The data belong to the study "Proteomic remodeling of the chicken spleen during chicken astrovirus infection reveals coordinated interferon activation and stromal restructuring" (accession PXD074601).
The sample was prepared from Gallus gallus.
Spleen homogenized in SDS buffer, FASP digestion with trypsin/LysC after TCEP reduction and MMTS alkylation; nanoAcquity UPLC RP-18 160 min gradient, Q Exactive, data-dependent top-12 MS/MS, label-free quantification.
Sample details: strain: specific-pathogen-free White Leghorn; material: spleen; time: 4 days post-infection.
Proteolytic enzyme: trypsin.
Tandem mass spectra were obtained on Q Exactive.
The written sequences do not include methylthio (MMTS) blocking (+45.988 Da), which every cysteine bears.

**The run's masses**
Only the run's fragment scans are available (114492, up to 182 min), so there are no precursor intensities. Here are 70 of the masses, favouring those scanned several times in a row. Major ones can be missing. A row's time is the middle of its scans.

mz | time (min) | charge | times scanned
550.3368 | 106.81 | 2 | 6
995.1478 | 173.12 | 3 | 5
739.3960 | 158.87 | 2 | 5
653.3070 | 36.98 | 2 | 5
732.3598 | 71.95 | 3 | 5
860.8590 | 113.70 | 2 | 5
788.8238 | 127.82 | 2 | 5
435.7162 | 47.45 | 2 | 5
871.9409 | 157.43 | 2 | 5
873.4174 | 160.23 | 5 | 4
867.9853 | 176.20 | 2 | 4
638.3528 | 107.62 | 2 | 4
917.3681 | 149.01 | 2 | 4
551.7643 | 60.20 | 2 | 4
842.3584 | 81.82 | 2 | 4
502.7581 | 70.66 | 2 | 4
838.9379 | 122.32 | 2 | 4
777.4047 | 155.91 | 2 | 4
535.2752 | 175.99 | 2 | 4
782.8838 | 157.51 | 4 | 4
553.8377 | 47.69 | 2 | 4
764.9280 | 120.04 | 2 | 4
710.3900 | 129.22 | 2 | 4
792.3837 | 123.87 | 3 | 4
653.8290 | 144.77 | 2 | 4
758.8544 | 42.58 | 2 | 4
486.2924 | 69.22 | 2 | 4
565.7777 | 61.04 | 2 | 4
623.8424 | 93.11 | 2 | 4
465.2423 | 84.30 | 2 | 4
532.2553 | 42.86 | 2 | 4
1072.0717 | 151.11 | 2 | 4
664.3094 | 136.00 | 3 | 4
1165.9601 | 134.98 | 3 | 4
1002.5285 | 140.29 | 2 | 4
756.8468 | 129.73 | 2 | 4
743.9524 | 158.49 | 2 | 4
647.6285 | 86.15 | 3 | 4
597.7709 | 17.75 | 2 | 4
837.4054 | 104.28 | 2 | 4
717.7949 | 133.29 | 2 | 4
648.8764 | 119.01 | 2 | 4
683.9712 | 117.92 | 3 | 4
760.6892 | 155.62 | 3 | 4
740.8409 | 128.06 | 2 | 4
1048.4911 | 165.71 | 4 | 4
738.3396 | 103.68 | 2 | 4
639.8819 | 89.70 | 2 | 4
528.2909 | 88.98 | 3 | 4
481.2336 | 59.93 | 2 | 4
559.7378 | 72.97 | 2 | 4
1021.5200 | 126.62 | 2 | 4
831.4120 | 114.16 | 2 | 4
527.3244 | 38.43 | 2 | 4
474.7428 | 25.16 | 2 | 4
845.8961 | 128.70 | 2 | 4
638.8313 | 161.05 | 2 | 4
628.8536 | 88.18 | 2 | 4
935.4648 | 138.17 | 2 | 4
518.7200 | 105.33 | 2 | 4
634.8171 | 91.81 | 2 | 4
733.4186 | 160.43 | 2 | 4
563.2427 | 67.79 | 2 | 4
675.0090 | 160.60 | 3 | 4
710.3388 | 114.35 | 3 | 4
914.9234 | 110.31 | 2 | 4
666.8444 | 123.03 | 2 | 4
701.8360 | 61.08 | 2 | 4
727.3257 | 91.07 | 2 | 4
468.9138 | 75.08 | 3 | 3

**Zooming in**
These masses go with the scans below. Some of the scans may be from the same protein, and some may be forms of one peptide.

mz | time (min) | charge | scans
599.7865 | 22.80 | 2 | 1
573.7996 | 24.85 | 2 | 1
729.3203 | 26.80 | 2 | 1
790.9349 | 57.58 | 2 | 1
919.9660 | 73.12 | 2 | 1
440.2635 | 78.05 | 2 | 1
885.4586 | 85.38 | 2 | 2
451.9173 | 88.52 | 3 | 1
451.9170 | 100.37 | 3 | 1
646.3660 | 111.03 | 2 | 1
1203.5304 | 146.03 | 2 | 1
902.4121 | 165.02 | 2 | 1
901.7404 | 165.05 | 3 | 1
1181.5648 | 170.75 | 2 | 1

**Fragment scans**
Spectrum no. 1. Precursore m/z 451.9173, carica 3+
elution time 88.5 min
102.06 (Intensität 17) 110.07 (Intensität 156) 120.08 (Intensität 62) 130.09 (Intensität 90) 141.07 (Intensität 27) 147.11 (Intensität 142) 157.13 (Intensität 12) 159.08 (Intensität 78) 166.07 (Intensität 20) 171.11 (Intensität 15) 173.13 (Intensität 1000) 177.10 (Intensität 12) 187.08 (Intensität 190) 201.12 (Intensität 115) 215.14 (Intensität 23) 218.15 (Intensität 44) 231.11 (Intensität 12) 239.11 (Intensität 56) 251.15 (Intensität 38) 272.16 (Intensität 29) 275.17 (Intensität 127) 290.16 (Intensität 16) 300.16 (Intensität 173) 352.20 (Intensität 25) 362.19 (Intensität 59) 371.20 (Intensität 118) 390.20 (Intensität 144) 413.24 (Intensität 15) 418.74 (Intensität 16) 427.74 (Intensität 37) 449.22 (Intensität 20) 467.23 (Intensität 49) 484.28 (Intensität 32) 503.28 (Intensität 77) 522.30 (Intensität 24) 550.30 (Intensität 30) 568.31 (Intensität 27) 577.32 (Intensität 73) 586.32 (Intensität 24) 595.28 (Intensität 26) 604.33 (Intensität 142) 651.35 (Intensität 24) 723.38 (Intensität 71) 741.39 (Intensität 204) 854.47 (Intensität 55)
Call: TTKDPPTLQPQK (80%) or something else (20%)
From: La ribonucleoprotein 4B (LARP4B, A0A8V0XPF9), if the peptide is right
Interpreted peaks: {"y1-NH3+": 130.09, "y1+": 147.11, "y2+": 275.17, "b7-H2O++": 362.19, "b7++": 371.20, "b8-H2O++": 418.74, "b8++": 427.74, "y9-H2O++": 503.28, "b11++": 604.33, "b7-H2O+": 723.38, "b7+": 741.39, "b8+": 854.47}

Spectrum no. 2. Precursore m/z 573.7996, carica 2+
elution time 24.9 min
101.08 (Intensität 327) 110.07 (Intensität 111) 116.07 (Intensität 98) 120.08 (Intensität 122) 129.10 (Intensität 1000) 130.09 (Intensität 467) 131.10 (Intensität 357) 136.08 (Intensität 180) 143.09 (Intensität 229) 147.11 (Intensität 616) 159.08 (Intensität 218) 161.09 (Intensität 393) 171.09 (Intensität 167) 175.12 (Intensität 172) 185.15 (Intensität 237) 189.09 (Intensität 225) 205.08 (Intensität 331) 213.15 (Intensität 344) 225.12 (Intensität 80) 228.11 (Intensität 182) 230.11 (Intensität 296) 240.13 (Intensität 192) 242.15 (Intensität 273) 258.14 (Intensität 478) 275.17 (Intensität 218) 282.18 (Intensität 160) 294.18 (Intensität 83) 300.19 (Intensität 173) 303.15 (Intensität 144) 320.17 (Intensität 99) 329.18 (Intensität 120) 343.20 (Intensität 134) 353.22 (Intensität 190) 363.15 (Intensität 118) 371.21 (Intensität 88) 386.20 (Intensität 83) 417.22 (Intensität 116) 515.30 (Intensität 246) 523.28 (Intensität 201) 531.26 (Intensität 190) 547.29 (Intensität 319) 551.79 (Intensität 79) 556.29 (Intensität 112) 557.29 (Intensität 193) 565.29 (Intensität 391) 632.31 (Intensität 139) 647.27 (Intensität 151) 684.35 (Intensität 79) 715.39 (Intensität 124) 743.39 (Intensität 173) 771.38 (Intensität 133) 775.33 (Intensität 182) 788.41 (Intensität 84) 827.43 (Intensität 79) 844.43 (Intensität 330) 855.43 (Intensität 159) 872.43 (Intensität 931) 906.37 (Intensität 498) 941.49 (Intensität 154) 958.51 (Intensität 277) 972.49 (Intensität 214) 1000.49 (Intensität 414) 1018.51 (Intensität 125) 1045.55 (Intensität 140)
Call: TSGLRPMEQK (99%)
From: a variant or close relative of Glycylpeptide N-tetradecanoyltransferase (NMT1, A0A1L1RKT0)
Interpreted peaks: {"y1+": 147.11, "a2+": 161.09, "b2+": 189.09, "y2-NH3+": 258.14, "y2+": 275.17, "y3-H2O+": 386.20, "b5+": 515.30, "y9++": 523.28, "prec-NH3++": 565.29, "y5+": 632.31, "a7+": 715.39, "b7+": 743.39, "y6-NH3+": 771.38, "y6+": 788.41, "a8+": 844.43, "b8+": 872.43, "y8-NH3+": 941.49, "y8+": 958.51, "a9+": 972.49, "b9+": 1000.49, "y9+": 1045.55}

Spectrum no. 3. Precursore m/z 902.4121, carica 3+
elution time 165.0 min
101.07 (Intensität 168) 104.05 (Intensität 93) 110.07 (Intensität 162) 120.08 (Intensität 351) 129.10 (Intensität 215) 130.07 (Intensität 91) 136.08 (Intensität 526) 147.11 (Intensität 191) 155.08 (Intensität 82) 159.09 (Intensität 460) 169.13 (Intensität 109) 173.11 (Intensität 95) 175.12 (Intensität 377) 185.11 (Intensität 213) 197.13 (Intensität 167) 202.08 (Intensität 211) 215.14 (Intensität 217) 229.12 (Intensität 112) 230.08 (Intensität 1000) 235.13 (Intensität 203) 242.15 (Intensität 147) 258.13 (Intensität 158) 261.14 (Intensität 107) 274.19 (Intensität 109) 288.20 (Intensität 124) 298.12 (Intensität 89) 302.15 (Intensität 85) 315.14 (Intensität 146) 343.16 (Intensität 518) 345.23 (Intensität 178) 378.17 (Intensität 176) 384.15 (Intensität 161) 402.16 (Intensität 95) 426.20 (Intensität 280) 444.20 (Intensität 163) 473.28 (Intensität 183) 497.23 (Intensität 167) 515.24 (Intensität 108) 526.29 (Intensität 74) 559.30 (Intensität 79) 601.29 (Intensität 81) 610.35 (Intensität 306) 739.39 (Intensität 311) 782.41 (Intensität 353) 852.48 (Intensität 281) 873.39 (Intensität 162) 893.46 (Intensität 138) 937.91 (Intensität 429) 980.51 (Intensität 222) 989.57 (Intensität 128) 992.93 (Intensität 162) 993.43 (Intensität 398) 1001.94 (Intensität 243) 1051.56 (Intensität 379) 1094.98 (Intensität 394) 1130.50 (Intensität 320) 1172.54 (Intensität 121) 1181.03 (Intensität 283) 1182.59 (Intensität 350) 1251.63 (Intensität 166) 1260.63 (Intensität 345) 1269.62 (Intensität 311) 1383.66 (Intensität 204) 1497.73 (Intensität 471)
Call: NDITAWQECVNNSMAQLEHQAVR at M+2 (99%)
From: Pre-mRNA-splicing factor SPF27 (BCAS2, A0A8V1A7U7)
Interpreted peaks: {"imm. Q": 101.07, "imm. M": 104.05, "imm. H": 110.07, "imm. W": 159.09, "y1+": 175.12, "int(IT-H2O)": 197.13, "a2+": 202.08, "int(IT)": 215.14, "int(DI)": 229.12, "b2+": 230.08, "int(QL)": 242.15, "y2+": 274.19, "int(WQ)": 315.14, "b3+": 343.16, "y3+": 345.23, "b4-H2O+": 426.20, "b4+": 444.20, "y4+": 473.28, "b5-H2O+": 497.23, "b5+": 515.24, "y9++": 526.29, "y5+": 610.35, "y6+": 739.39, "y7+": 852.48, "y15++": 873.39, "y16++": 937.91, "y8+": 980.51, "y17-H2O++": 992.93, "y17-NH3++": 993.43, "y17++": 1001.94, "y9+": 1051.56, "y18++": 1094.98, "y19++": 1130.50, "y20-NH3++": 1172.54, "y20++": 1181.03, "y10+": 1182.59, "y11-H2O+": 1251.63, "y11+": 1269.62, "y12+": 1383.66, "y13+": 1497.73}

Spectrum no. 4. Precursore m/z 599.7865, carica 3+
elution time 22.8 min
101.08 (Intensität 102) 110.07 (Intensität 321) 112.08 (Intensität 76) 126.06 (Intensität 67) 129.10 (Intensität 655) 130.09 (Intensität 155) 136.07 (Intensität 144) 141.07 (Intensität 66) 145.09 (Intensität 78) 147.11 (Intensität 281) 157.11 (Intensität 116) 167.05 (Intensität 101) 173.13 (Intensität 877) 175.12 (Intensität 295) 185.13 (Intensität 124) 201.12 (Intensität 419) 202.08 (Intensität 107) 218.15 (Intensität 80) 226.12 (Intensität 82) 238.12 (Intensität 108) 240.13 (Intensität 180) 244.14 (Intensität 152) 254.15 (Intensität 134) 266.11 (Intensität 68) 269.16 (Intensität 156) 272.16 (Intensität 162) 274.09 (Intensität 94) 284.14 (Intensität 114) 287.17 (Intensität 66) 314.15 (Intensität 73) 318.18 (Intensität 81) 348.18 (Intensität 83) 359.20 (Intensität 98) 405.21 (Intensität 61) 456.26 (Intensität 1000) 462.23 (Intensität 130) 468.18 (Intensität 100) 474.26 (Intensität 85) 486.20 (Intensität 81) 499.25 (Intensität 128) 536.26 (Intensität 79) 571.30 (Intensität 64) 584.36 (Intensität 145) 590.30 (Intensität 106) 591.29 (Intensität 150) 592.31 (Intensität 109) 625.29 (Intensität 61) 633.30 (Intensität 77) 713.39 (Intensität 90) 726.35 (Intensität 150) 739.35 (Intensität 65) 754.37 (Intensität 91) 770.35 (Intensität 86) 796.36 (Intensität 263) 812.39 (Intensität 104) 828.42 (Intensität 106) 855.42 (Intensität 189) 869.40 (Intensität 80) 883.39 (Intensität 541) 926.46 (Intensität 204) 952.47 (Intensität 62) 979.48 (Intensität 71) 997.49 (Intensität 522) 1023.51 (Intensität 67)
Call: unknown

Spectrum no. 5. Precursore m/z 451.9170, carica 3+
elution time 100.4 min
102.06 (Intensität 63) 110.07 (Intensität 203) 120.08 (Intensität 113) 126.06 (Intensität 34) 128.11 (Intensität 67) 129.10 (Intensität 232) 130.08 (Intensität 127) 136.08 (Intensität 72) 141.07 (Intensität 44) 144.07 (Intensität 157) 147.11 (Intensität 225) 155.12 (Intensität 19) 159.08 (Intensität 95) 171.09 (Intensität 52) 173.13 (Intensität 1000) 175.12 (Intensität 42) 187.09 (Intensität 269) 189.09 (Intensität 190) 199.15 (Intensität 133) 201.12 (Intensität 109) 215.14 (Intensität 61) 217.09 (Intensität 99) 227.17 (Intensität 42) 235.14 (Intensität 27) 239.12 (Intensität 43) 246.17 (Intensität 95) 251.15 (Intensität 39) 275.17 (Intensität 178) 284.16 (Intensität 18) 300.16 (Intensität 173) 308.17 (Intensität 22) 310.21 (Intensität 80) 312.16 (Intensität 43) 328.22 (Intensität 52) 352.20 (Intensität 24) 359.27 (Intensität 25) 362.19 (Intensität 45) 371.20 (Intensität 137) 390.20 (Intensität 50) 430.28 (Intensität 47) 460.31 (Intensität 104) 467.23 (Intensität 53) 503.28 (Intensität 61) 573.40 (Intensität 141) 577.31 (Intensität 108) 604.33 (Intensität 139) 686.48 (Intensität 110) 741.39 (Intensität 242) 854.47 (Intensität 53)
Call: TTKDPPTLQPQK (80%) or something else (20%)
From: La ribonucleoprotein 4B (LARP4B, A0A8V0XPF9), if the peptide is right
Interpreted peaks: {"y1+": 147.11, "y2+": 275.17, "b6-NH3++": 312.16, "b7-H2O++": 362.19, "b7++": 371.20, "y9-H2O++": 503.28, "b11++": 604.33, "b7+": 741.39, "b8+": 854.47}

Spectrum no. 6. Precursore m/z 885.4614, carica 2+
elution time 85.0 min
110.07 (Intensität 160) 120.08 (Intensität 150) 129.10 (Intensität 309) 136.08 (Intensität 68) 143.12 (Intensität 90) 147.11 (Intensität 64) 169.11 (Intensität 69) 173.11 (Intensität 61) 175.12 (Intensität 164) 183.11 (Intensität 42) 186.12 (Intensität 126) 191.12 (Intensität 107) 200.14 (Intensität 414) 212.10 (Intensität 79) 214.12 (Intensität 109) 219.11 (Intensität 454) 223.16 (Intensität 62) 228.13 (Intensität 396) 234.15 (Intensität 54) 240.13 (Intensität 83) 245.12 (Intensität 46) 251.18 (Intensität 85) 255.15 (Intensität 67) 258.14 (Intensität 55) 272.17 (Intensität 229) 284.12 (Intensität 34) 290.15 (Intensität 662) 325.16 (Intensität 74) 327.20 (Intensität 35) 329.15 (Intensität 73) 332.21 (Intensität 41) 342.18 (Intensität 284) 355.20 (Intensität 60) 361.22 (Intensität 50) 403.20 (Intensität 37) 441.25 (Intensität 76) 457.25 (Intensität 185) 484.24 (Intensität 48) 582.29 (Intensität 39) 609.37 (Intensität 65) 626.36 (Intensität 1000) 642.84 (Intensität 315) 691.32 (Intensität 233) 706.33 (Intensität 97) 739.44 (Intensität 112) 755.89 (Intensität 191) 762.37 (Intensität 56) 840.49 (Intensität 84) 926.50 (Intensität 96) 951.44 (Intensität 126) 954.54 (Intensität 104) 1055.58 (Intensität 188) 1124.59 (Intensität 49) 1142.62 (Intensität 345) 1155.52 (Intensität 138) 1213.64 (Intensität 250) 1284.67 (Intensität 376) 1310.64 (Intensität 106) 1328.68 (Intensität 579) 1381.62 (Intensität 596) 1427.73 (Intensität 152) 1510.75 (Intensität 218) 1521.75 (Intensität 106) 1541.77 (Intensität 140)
Call: NINVDASTNTIPSGIPR at M+1 (99%)
From: La ribonucleoprotein 4B (LARP4B, A0A8V0XPF9)
Interpreted peaks: {"y1+": 175.12, "int(NV-CO)": 186.12, "a2+": 200.14, "int(NV)": 214.12, "b2+": 228.13, "int(SGI-H2O)": 240.13, "y2-NH3+": 255.15, "int(SGI)": 258.14, "y2+": 272.17, "int(INV)": 327.20, "int(NVD)": 329.15, "b3+": 342.18, "int(IPSG)": 355.20, "b4+": 441.25, "y6+": 626.36, "y7+": 739.44, "y8+": 840.49, "y9+": 954.54, "y10+": 1055.58, "y11-H2O+": 1124.59, "y11+": 1142.62, "y12+": 1213.64, "b13-NH3+": 1310.64, "y13+": 1328.68, "y14+": 1427.73, "y15+": 1541.77}

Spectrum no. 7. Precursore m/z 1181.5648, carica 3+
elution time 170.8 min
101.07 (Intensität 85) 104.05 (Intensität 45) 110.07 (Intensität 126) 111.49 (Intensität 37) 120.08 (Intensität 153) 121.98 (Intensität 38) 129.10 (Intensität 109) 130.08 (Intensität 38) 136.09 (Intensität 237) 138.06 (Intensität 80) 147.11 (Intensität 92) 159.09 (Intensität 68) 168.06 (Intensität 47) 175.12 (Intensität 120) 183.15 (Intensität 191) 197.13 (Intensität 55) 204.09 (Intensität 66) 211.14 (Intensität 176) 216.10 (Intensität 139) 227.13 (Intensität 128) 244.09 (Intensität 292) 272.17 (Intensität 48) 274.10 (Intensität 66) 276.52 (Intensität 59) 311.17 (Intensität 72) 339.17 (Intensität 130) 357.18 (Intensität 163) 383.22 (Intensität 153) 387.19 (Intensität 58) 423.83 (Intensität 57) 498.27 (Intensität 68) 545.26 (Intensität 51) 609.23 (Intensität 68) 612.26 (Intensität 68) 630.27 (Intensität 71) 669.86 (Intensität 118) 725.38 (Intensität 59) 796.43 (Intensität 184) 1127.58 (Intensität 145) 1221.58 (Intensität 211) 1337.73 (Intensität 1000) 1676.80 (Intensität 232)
Call: ENLASDMYLISQMDSDQYVPIMTVANLDHVK at M+2 (90%)
From: La ribonucleoprotein 4B (LARP4B, A0A8V0XPF9)
Interpreted peaks: {"imm. Q": 101.07, "imm. M": 104.05, "imm. H": 110.07, "y1-H2O+": 129.10, "y1+": 147.11, "int(PI-CO)": 183.15, "int(VP)": 197.13, "int(PI)": 211.14, "a2+": 216.10, "b2+": 244.09, "b3-H2O+": 339.17, "b3+": 357.18, "y4+": 498.27, "b6-H2O+": 612.26, "b6+": 630.27, "y7+": 796.43, "y10+": 1127.58, "y12+": 1337.73}

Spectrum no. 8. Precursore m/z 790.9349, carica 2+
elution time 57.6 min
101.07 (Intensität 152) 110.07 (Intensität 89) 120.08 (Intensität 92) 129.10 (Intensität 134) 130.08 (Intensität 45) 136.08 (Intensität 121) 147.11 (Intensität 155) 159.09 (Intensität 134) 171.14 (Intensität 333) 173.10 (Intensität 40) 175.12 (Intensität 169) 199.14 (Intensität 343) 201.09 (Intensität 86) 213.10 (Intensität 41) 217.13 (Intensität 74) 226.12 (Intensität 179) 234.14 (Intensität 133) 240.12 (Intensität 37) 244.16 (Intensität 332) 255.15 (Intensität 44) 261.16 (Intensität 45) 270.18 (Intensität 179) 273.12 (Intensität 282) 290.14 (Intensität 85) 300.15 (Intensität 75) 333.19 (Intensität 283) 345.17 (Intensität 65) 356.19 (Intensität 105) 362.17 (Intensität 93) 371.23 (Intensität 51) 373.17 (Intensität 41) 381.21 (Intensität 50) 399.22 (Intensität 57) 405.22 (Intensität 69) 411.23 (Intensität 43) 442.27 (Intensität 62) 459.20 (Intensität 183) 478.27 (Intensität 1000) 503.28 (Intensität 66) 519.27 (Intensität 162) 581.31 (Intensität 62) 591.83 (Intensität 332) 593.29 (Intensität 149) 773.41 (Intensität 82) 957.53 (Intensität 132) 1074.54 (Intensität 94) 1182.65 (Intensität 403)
Call: VVAEPQVQQVQEVK (90%)
From: La ribonucleoprotein 4B (LARP4B, A0A8V0XPF9)
Interpreted peaks: {"imm. Q": 101.07, "y1-H2O+": 129.10, "y1+": 147.11, "b2+": 199.14, "b3+": 270.18, "int(VAE)": 300.15, "int(QVQ)": 356.19, "a4+": 371.23, "b4-H2O+": 381.21, "b4+": 399.22, "b5-H2O+": 478.27, "y4+": 503.28, "int(PQVQQ)": 581.31, "y10++": 591.83, "y8+": 957.53, "y10+": 1182.65}

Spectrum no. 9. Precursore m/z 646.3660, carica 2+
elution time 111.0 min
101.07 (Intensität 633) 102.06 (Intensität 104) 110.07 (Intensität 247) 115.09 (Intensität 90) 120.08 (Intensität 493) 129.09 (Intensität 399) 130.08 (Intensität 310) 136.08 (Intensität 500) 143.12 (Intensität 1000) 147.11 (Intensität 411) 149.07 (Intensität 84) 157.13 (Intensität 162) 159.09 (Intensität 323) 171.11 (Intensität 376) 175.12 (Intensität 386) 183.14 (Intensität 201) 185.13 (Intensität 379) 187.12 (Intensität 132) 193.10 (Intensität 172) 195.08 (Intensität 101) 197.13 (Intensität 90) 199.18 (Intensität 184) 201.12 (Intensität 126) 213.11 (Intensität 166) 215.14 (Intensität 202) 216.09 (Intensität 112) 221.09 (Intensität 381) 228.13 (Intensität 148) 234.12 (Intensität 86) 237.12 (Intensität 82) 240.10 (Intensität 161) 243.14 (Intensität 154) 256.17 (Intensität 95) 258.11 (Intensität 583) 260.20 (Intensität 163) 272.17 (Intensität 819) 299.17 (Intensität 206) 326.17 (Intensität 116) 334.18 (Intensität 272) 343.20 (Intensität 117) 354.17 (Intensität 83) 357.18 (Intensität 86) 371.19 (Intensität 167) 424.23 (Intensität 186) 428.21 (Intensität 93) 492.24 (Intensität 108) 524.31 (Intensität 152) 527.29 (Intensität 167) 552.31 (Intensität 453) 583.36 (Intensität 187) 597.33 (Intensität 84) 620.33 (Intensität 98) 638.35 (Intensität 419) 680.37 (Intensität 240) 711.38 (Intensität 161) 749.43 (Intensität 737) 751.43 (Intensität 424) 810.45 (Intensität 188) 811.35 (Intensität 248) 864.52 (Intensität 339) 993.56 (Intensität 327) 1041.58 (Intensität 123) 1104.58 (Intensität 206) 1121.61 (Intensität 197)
Call: AVQELINTYLK (99%)
From: a variant or close relative of Glycylpeptide N-tetradecanoyltransferase (NMT1, A0A1L1RKT0)
Interpreted peaks: {"imm. Q": 101.07, "imm. Y": 136.08, "a2+": 143.12, "y1+": 147.11, "b2+": 171.11, "y2+": 260.20, "b3+": 299.17, "int(VQE)": 357.18, "int(QEL)": 371.19, "b4+": 428.21, "int(INTY)": 492.24, "y4+": 524.31, "y9-H2O++": 552.31, "y5+": 638.35, "y6+": 751.43, "y7+": 864.52, "y8+": 993.56, "y9+": 1121.61}

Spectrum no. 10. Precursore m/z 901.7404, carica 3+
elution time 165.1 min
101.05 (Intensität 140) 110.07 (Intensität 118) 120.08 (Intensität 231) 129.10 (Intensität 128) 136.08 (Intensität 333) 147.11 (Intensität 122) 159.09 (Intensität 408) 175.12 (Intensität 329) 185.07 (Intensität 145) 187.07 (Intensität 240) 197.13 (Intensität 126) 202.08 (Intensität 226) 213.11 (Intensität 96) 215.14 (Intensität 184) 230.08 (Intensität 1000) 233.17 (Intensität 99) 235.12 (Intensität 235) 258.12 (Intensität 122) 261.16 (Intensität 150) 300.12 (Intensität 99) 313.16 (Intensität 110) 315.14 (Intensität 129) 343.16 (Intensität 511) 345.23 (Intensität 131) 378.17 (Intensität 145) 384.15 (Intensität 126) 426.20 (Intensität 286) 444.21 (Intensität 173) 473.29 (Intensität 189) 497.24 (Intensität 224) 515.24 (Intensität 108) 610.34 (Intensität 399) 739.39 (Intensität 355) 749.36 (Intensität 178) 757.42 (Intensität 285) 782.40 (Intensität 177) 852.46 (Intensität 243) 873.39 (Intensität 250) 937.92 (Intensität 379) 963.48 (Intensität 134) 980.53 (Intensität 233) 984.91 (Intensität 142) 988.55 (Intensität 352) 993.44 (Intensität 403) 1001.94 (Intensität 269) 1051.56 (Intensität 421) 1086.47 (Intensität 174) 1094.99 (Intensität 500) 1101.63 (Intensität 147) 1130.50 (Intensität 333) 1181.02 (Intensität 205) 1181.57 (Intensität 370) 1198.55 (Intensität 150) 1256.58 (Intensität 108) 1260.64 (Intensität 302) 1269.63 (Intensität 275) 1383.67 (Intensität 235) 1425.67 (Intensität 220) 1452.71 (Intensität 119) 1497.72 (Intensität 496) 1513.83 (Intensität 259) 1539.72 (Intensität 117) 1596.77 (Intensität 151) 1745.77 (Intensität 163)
Call: NDITAWQECVNNSMAQLEHQAVR (99%)
From: Pre-mRNA-splicing factor SPF27 (BCAS2, A0A8V1A7U7)
Interpreted peaks: {"imm. H": 110.07, "imm. W": 159.09, "y1+": 175.12, "a2+": 202.08, "b2+": 230.08, "int(WQ)": 315.14, "b3+": 343.16, "y3+": 345.23, "b4-H2O+": 426.20, "b4+": 444.21, "y4+": 473.29, "b5-H2O+": 497.24, "b5+": 515.24, "y5+": 610.34, "y6+": 739.39, "y13++": 749.36, "y7+": 852.46, "y15++": 873.39, "y16++": 937.92, "y8-NH3+": 963.48, "y8+": 980.53, "y17-NH3++": 993.44, "y17++": 1001.94, "y9+": 1051.56, "y18-NH3++": 1086.47, "y18++": 1094.99, "y19++": 1130.50, "y20++": 1181.02, "y11+": 1269.63, "y12+": 1383.67, "y13+": 1497.72, "y14+": 1596.77, "y15+": 1745.77}

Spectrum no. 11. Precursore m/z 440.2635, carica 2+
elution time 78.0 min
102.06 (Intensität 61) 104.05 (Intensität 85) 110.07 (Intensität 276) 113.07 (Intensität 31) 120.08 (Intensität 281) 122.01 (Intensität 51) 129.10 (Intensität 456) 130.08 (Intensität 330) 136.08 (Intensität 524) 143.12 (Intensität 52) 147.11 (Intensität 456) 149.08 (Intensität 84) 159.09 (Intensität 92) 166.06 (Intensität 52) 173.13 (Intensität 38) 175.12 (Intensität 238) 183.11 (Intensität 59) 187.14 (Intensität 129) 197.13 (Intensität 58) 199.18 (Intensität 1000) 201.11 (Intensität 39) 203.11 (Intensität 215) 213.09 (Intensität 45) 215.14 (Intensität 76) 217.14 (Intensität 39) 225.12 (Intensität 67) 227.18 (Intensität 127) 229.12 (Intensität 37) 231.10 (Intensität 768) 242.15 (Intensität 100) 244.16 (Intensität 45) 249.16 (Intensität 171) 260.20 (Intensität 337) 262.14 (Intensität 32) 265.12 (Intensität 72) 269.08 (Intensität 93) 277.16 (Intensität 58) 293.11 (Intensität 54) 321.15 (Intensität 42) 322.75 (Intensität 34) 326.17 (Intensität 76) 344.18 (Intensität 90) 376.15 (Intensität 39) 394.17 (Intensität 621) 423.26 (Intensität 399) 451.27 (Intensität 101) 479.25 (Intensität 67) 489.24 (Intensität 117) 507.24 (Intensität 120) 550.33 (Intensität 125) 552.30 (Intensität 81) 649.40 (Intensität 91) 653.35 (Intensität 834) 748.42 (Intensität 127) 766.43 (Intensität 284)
Call: LLTEYLK (99%)
From: Glycylpeptide N-tetradecanoyltransferase (NMT1, A0A1L1RKT0)
Interpreted peaks: {"imm. E": 102.06, "y1-H2O+": 129.10, "imm. Y": 136.08, "y1+": 147.11, "int(LT-CO)": 187.14, "int(LT-H2O)": 197.13, "a2+": 199.18, "int(TE-H2O)": 213.09, "int(LT)": 215.14, "b2+": 227.18, "int(TE)": 231.10, "int(YL-CO)": 249.16, "y2+": 260.20, "int(EY-CO)": 265.12, "int(YL)": 277.16, "int(EY)": 293.11, "int(LTE-H2O)": 326.17, "int(LTE)": 344.18, "y3+": 423.26, "int(LTEY)": 507.24, "y5+": 653.35, "y6-H2O+": 748.42, "y6+": 766.43}

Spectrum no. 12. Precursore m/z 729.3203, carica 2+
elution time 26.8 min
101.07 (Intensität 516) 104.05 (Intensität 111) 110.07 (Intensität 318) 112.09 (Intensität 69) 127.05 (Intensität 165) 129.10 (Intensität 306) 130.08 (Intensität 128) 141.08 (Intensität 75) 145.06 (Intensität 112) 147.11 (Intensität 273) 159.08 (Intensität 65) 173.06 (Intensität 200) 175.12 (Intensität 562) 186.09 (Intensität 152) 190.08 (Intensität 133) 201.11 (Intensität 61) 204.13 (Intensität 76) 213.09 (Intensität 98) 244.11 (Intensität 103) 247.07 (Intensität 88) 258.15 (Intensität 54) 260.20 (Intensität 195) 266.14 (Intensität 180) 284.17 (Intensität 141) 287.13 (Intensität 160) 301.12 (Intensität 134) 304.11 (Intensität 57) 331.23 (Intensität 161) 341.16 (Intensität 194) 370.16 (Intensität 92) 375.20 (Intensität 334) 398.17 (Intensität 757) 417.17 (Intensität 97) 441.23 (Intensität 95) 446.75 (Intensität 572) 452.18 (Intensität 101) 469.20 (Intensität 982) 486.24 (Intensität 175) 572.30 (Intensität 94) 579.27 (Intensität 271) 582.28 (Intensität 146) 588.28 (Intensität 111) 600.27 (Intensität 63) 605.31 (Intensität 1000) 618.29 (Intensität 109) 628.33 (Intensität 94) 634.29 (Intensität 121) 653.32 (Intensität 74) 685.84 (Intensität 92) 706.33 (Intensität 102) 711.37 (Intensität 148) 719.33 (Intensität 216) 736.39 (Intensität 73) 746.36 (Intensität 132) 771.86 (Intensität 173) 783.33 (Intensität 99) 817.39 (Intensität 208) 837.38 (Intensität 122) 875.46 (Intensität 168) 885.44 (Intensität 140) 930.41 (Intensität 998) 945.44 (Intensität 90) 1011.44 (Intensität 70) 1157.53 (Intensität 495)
Call: GDQPDQAQDQPMK (99%)
From: Glycylpeptide N-tetradecanoyltransferase (NMT1, A0A1L1RKT0)
Interpreted peaks: {"imm. Q": 101.07, "imm. M": 104.05, "y1-H2O+": 129.10, "y1-NH3+": 130.08, "y1+": 147.11, "y3+": 375.20, "b4+": 398.17, "int(QPDQ)": 469.20, "y4-NH3+": 486.24, "y10++": 579.27, "y5-H2O+": 600.27, "y5+": 618.29, "y11-H2O++": 634.29, "y6+": 746.36, "y7+": 817.39, "y8+": 945.44, "y10+": 1157.53}

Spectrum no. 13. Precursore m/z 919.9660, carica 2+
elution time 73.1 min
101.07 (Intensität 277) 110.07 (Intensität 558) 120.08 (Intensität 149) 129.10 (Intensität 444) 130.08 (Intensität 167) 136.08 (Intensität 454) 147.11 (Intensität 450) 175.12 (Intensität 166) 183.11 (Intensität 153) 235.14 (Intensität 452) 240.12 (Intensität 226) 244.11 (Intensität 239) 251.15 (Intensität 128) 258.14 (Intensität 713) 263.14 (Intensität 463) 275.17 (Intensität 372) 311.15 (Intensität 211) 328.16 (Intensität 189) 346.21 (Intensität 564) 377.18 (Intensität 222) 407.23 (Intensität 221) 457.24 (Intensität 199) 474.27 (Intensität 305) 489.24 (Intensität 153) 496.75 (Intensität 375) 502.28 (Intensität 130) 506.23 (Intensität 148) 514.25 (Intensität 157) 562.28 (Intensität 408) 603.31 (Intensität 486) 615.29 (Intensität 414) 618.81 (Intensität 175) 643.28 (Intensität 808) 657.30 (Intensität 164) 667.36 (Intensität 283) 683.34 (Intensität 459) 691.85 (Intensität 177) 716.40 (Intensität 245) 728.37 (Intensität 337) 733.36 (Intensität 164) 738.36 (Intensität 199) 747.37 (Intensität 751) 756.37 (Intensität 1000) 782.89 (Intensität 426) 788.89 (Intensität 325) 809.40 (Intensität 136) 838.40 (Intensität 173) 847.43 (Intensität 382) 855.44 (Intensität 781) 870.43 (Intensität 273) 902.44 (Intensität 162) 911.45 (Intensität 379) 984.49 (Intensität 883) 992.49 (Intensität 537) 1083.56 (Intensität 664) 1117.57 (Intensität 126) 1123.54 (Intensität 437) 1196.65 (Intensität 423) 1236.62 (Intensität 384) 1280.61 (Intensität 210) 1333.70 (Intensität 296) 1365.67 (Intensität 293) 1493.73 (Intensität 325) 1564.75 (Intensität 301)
Call: VYNEHLVHMIEQAQK (99%)
From: Pre-mRNA-splicing factor SPF27 (BCAS2, A0A8V1A7U7)
Interpreted peaks: {"imm. Q": 101.07, "imm. H": 110.07, "imm. Y": 136.08, "y1+": 147.11, "a2+": 235.14, "int(HL)": 251.15, "y2-NH3+": 258.14, "b2+": 263.14, "y2+": 275.17, "int(QAQ)": 328.16, "y3+": 346.21, "b3+": 377.18, "y4-NH3+": 457.24, "y4+": 474.27, "b8++": 496.75, "b4+": 506.23, "b9++": 562.28, "y5+": 603.31, "a5+": 615.29, "b10++": 618.81, "b5+": 643.28, "y11++": 667.36, "b11++": 683.34, "y6+": 716.40, "a6+": 728.37, "b6-H2O+": 738.36, "b12++": 747.37, "b6+": 756.37, "b13++": 782.89, "y13++": 788.89, "y7+": 847.43, "b7+": 855.44, "y14++": 870.43, "prec-NH3++": 911.45, "y8+": 984.49, "b8+": 992.49, "y9+": 1083.56, "b9+": 1123.54, "y10+": 1196.65, "b10+": 1236.62, "y11+": 1333.70, "b11+": 1365.67, "b12+": 1493.73, "b13+": 1564.75}

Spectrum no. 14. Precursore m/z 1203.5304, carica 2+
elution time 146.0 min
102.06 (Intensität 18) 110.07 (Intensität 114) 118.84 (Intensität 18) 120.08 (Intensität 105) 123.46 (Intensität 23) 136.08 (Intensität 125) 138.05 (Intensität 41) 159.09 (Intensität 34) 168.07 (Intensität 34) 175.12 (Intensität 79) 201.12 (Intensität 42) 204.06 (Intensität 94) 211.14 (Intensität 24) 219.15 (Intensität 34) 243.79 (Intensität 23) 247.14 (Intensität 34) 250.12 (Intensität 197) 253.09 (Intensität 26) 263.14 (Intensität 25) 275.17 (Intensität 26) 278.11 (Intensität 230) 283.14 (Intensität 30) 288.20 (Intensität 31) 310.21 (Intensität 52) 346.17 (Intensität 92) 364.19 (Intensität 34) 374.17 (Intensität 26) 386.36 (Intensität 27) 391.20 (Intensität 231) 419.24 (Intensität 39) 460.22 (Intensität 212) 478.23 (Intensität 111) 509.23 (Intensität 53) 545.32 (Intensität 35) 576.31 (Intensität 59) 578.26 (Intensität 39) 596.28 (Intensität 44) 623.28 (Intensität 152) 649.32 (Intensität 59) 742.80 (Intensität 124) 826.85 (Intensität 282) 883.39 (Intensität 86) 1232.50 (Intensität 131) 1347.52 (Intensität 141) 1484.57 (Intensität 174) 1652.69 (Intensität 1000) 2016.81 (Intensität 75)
Call: NYLSYLPAHDCSAFETEIMR (99%)
From: Pre-mRNA-splicing factor SPF27 (BCAS2, A0A8V1A7U7)
Interpreted peaks: {"imm. E": 102.06, "imm. H": 110.07, "imm. F": 120.08, "imm. Y": 136.08, "y1+": 175.12, "int(LS)": 201.12, "int(LP)": 211.14, "a2+": 250.12, "int(HD)": 253.09, "b2+": 278.11, "int(YLS)": 364.19, "b3-NH3+": 374.17, "b3+": 391.20, "y3+": 419.24, "b4-H2O+": 460.22, "b4+": 478.23, "b5-H2O+": 623.28, "y5+": 649.32, "y12++": 742.80, "y14++": 826.85, "y15++": 883.39, "y10+": 1232.50, "y11+": 1347.52, "y12+": 1484.57, "y14+": 1652.69}

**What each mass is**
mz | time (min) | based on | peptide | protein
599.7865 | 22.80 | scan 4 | not assigned | -
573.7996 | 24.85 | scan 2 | TSGLRPMEQK | a variant or close relative of NMT1
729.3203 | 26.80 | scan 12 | GDQPDQAQDQPMK | NMT1
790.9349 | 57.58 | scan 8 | VVAEPQVQQVQEVK | LARP4B
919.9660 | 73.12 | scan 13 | VYNEHLVHMIEQAQK | BCAS2
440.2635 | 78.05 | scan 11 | LLTEYLK | NMT1
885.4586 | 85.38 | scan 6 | NINVDASTNTIPSGIPR at M+1 | LARP4B
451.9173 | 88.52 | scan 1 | TTKDPPTLQPQK (uncertain) | LARP4B, if the peptide is right
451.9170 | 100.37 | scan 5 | TTKDPPTLQPQK (uncertain) | LARP4B, if the peptide is right
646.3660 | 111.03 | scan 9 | AVQELINTYLK | a variant or close relative of NMT1
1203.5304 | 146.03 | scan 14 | NYLSYLPAHDCSAFETEIMR | BCAS2
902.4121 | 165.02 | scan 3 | NDITAWQECVNNSMAQLEHQAVR at M+2 | BCAS2
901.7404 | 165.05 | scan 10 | NDITAWQECVNNSMAQLEHQAVR | BCAS2
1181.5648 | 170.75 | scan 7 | ENLASDMYLISQMDSDQYVPIMTVANLDHVK at M+2 | LARP4B

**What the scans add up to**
- Scans 2, 9, 11 and 12: 4 peptides of Glycylpeptide N-tetradecanoyltransferase (NMT1, A0A1L1RKT0) or of its close relatives.
- Scans 3, 10, 13 and 14: 3 peptides of Pre-mRNA-splicing factor SPF27 (BCAS2, A0A8V1A7U7). These scans cover residues 138-157, 188-210 and 227-241 of its 315 residues.
- Scans 6, 7 and 8: 3 peptides of La ribonucleoprotein 4B (LARP4B, A0A8V0XPF9). These scans cover residues 9-22, 159-189 and 555-571 of its 726 residues. Scans 1 and 5 may belong here too.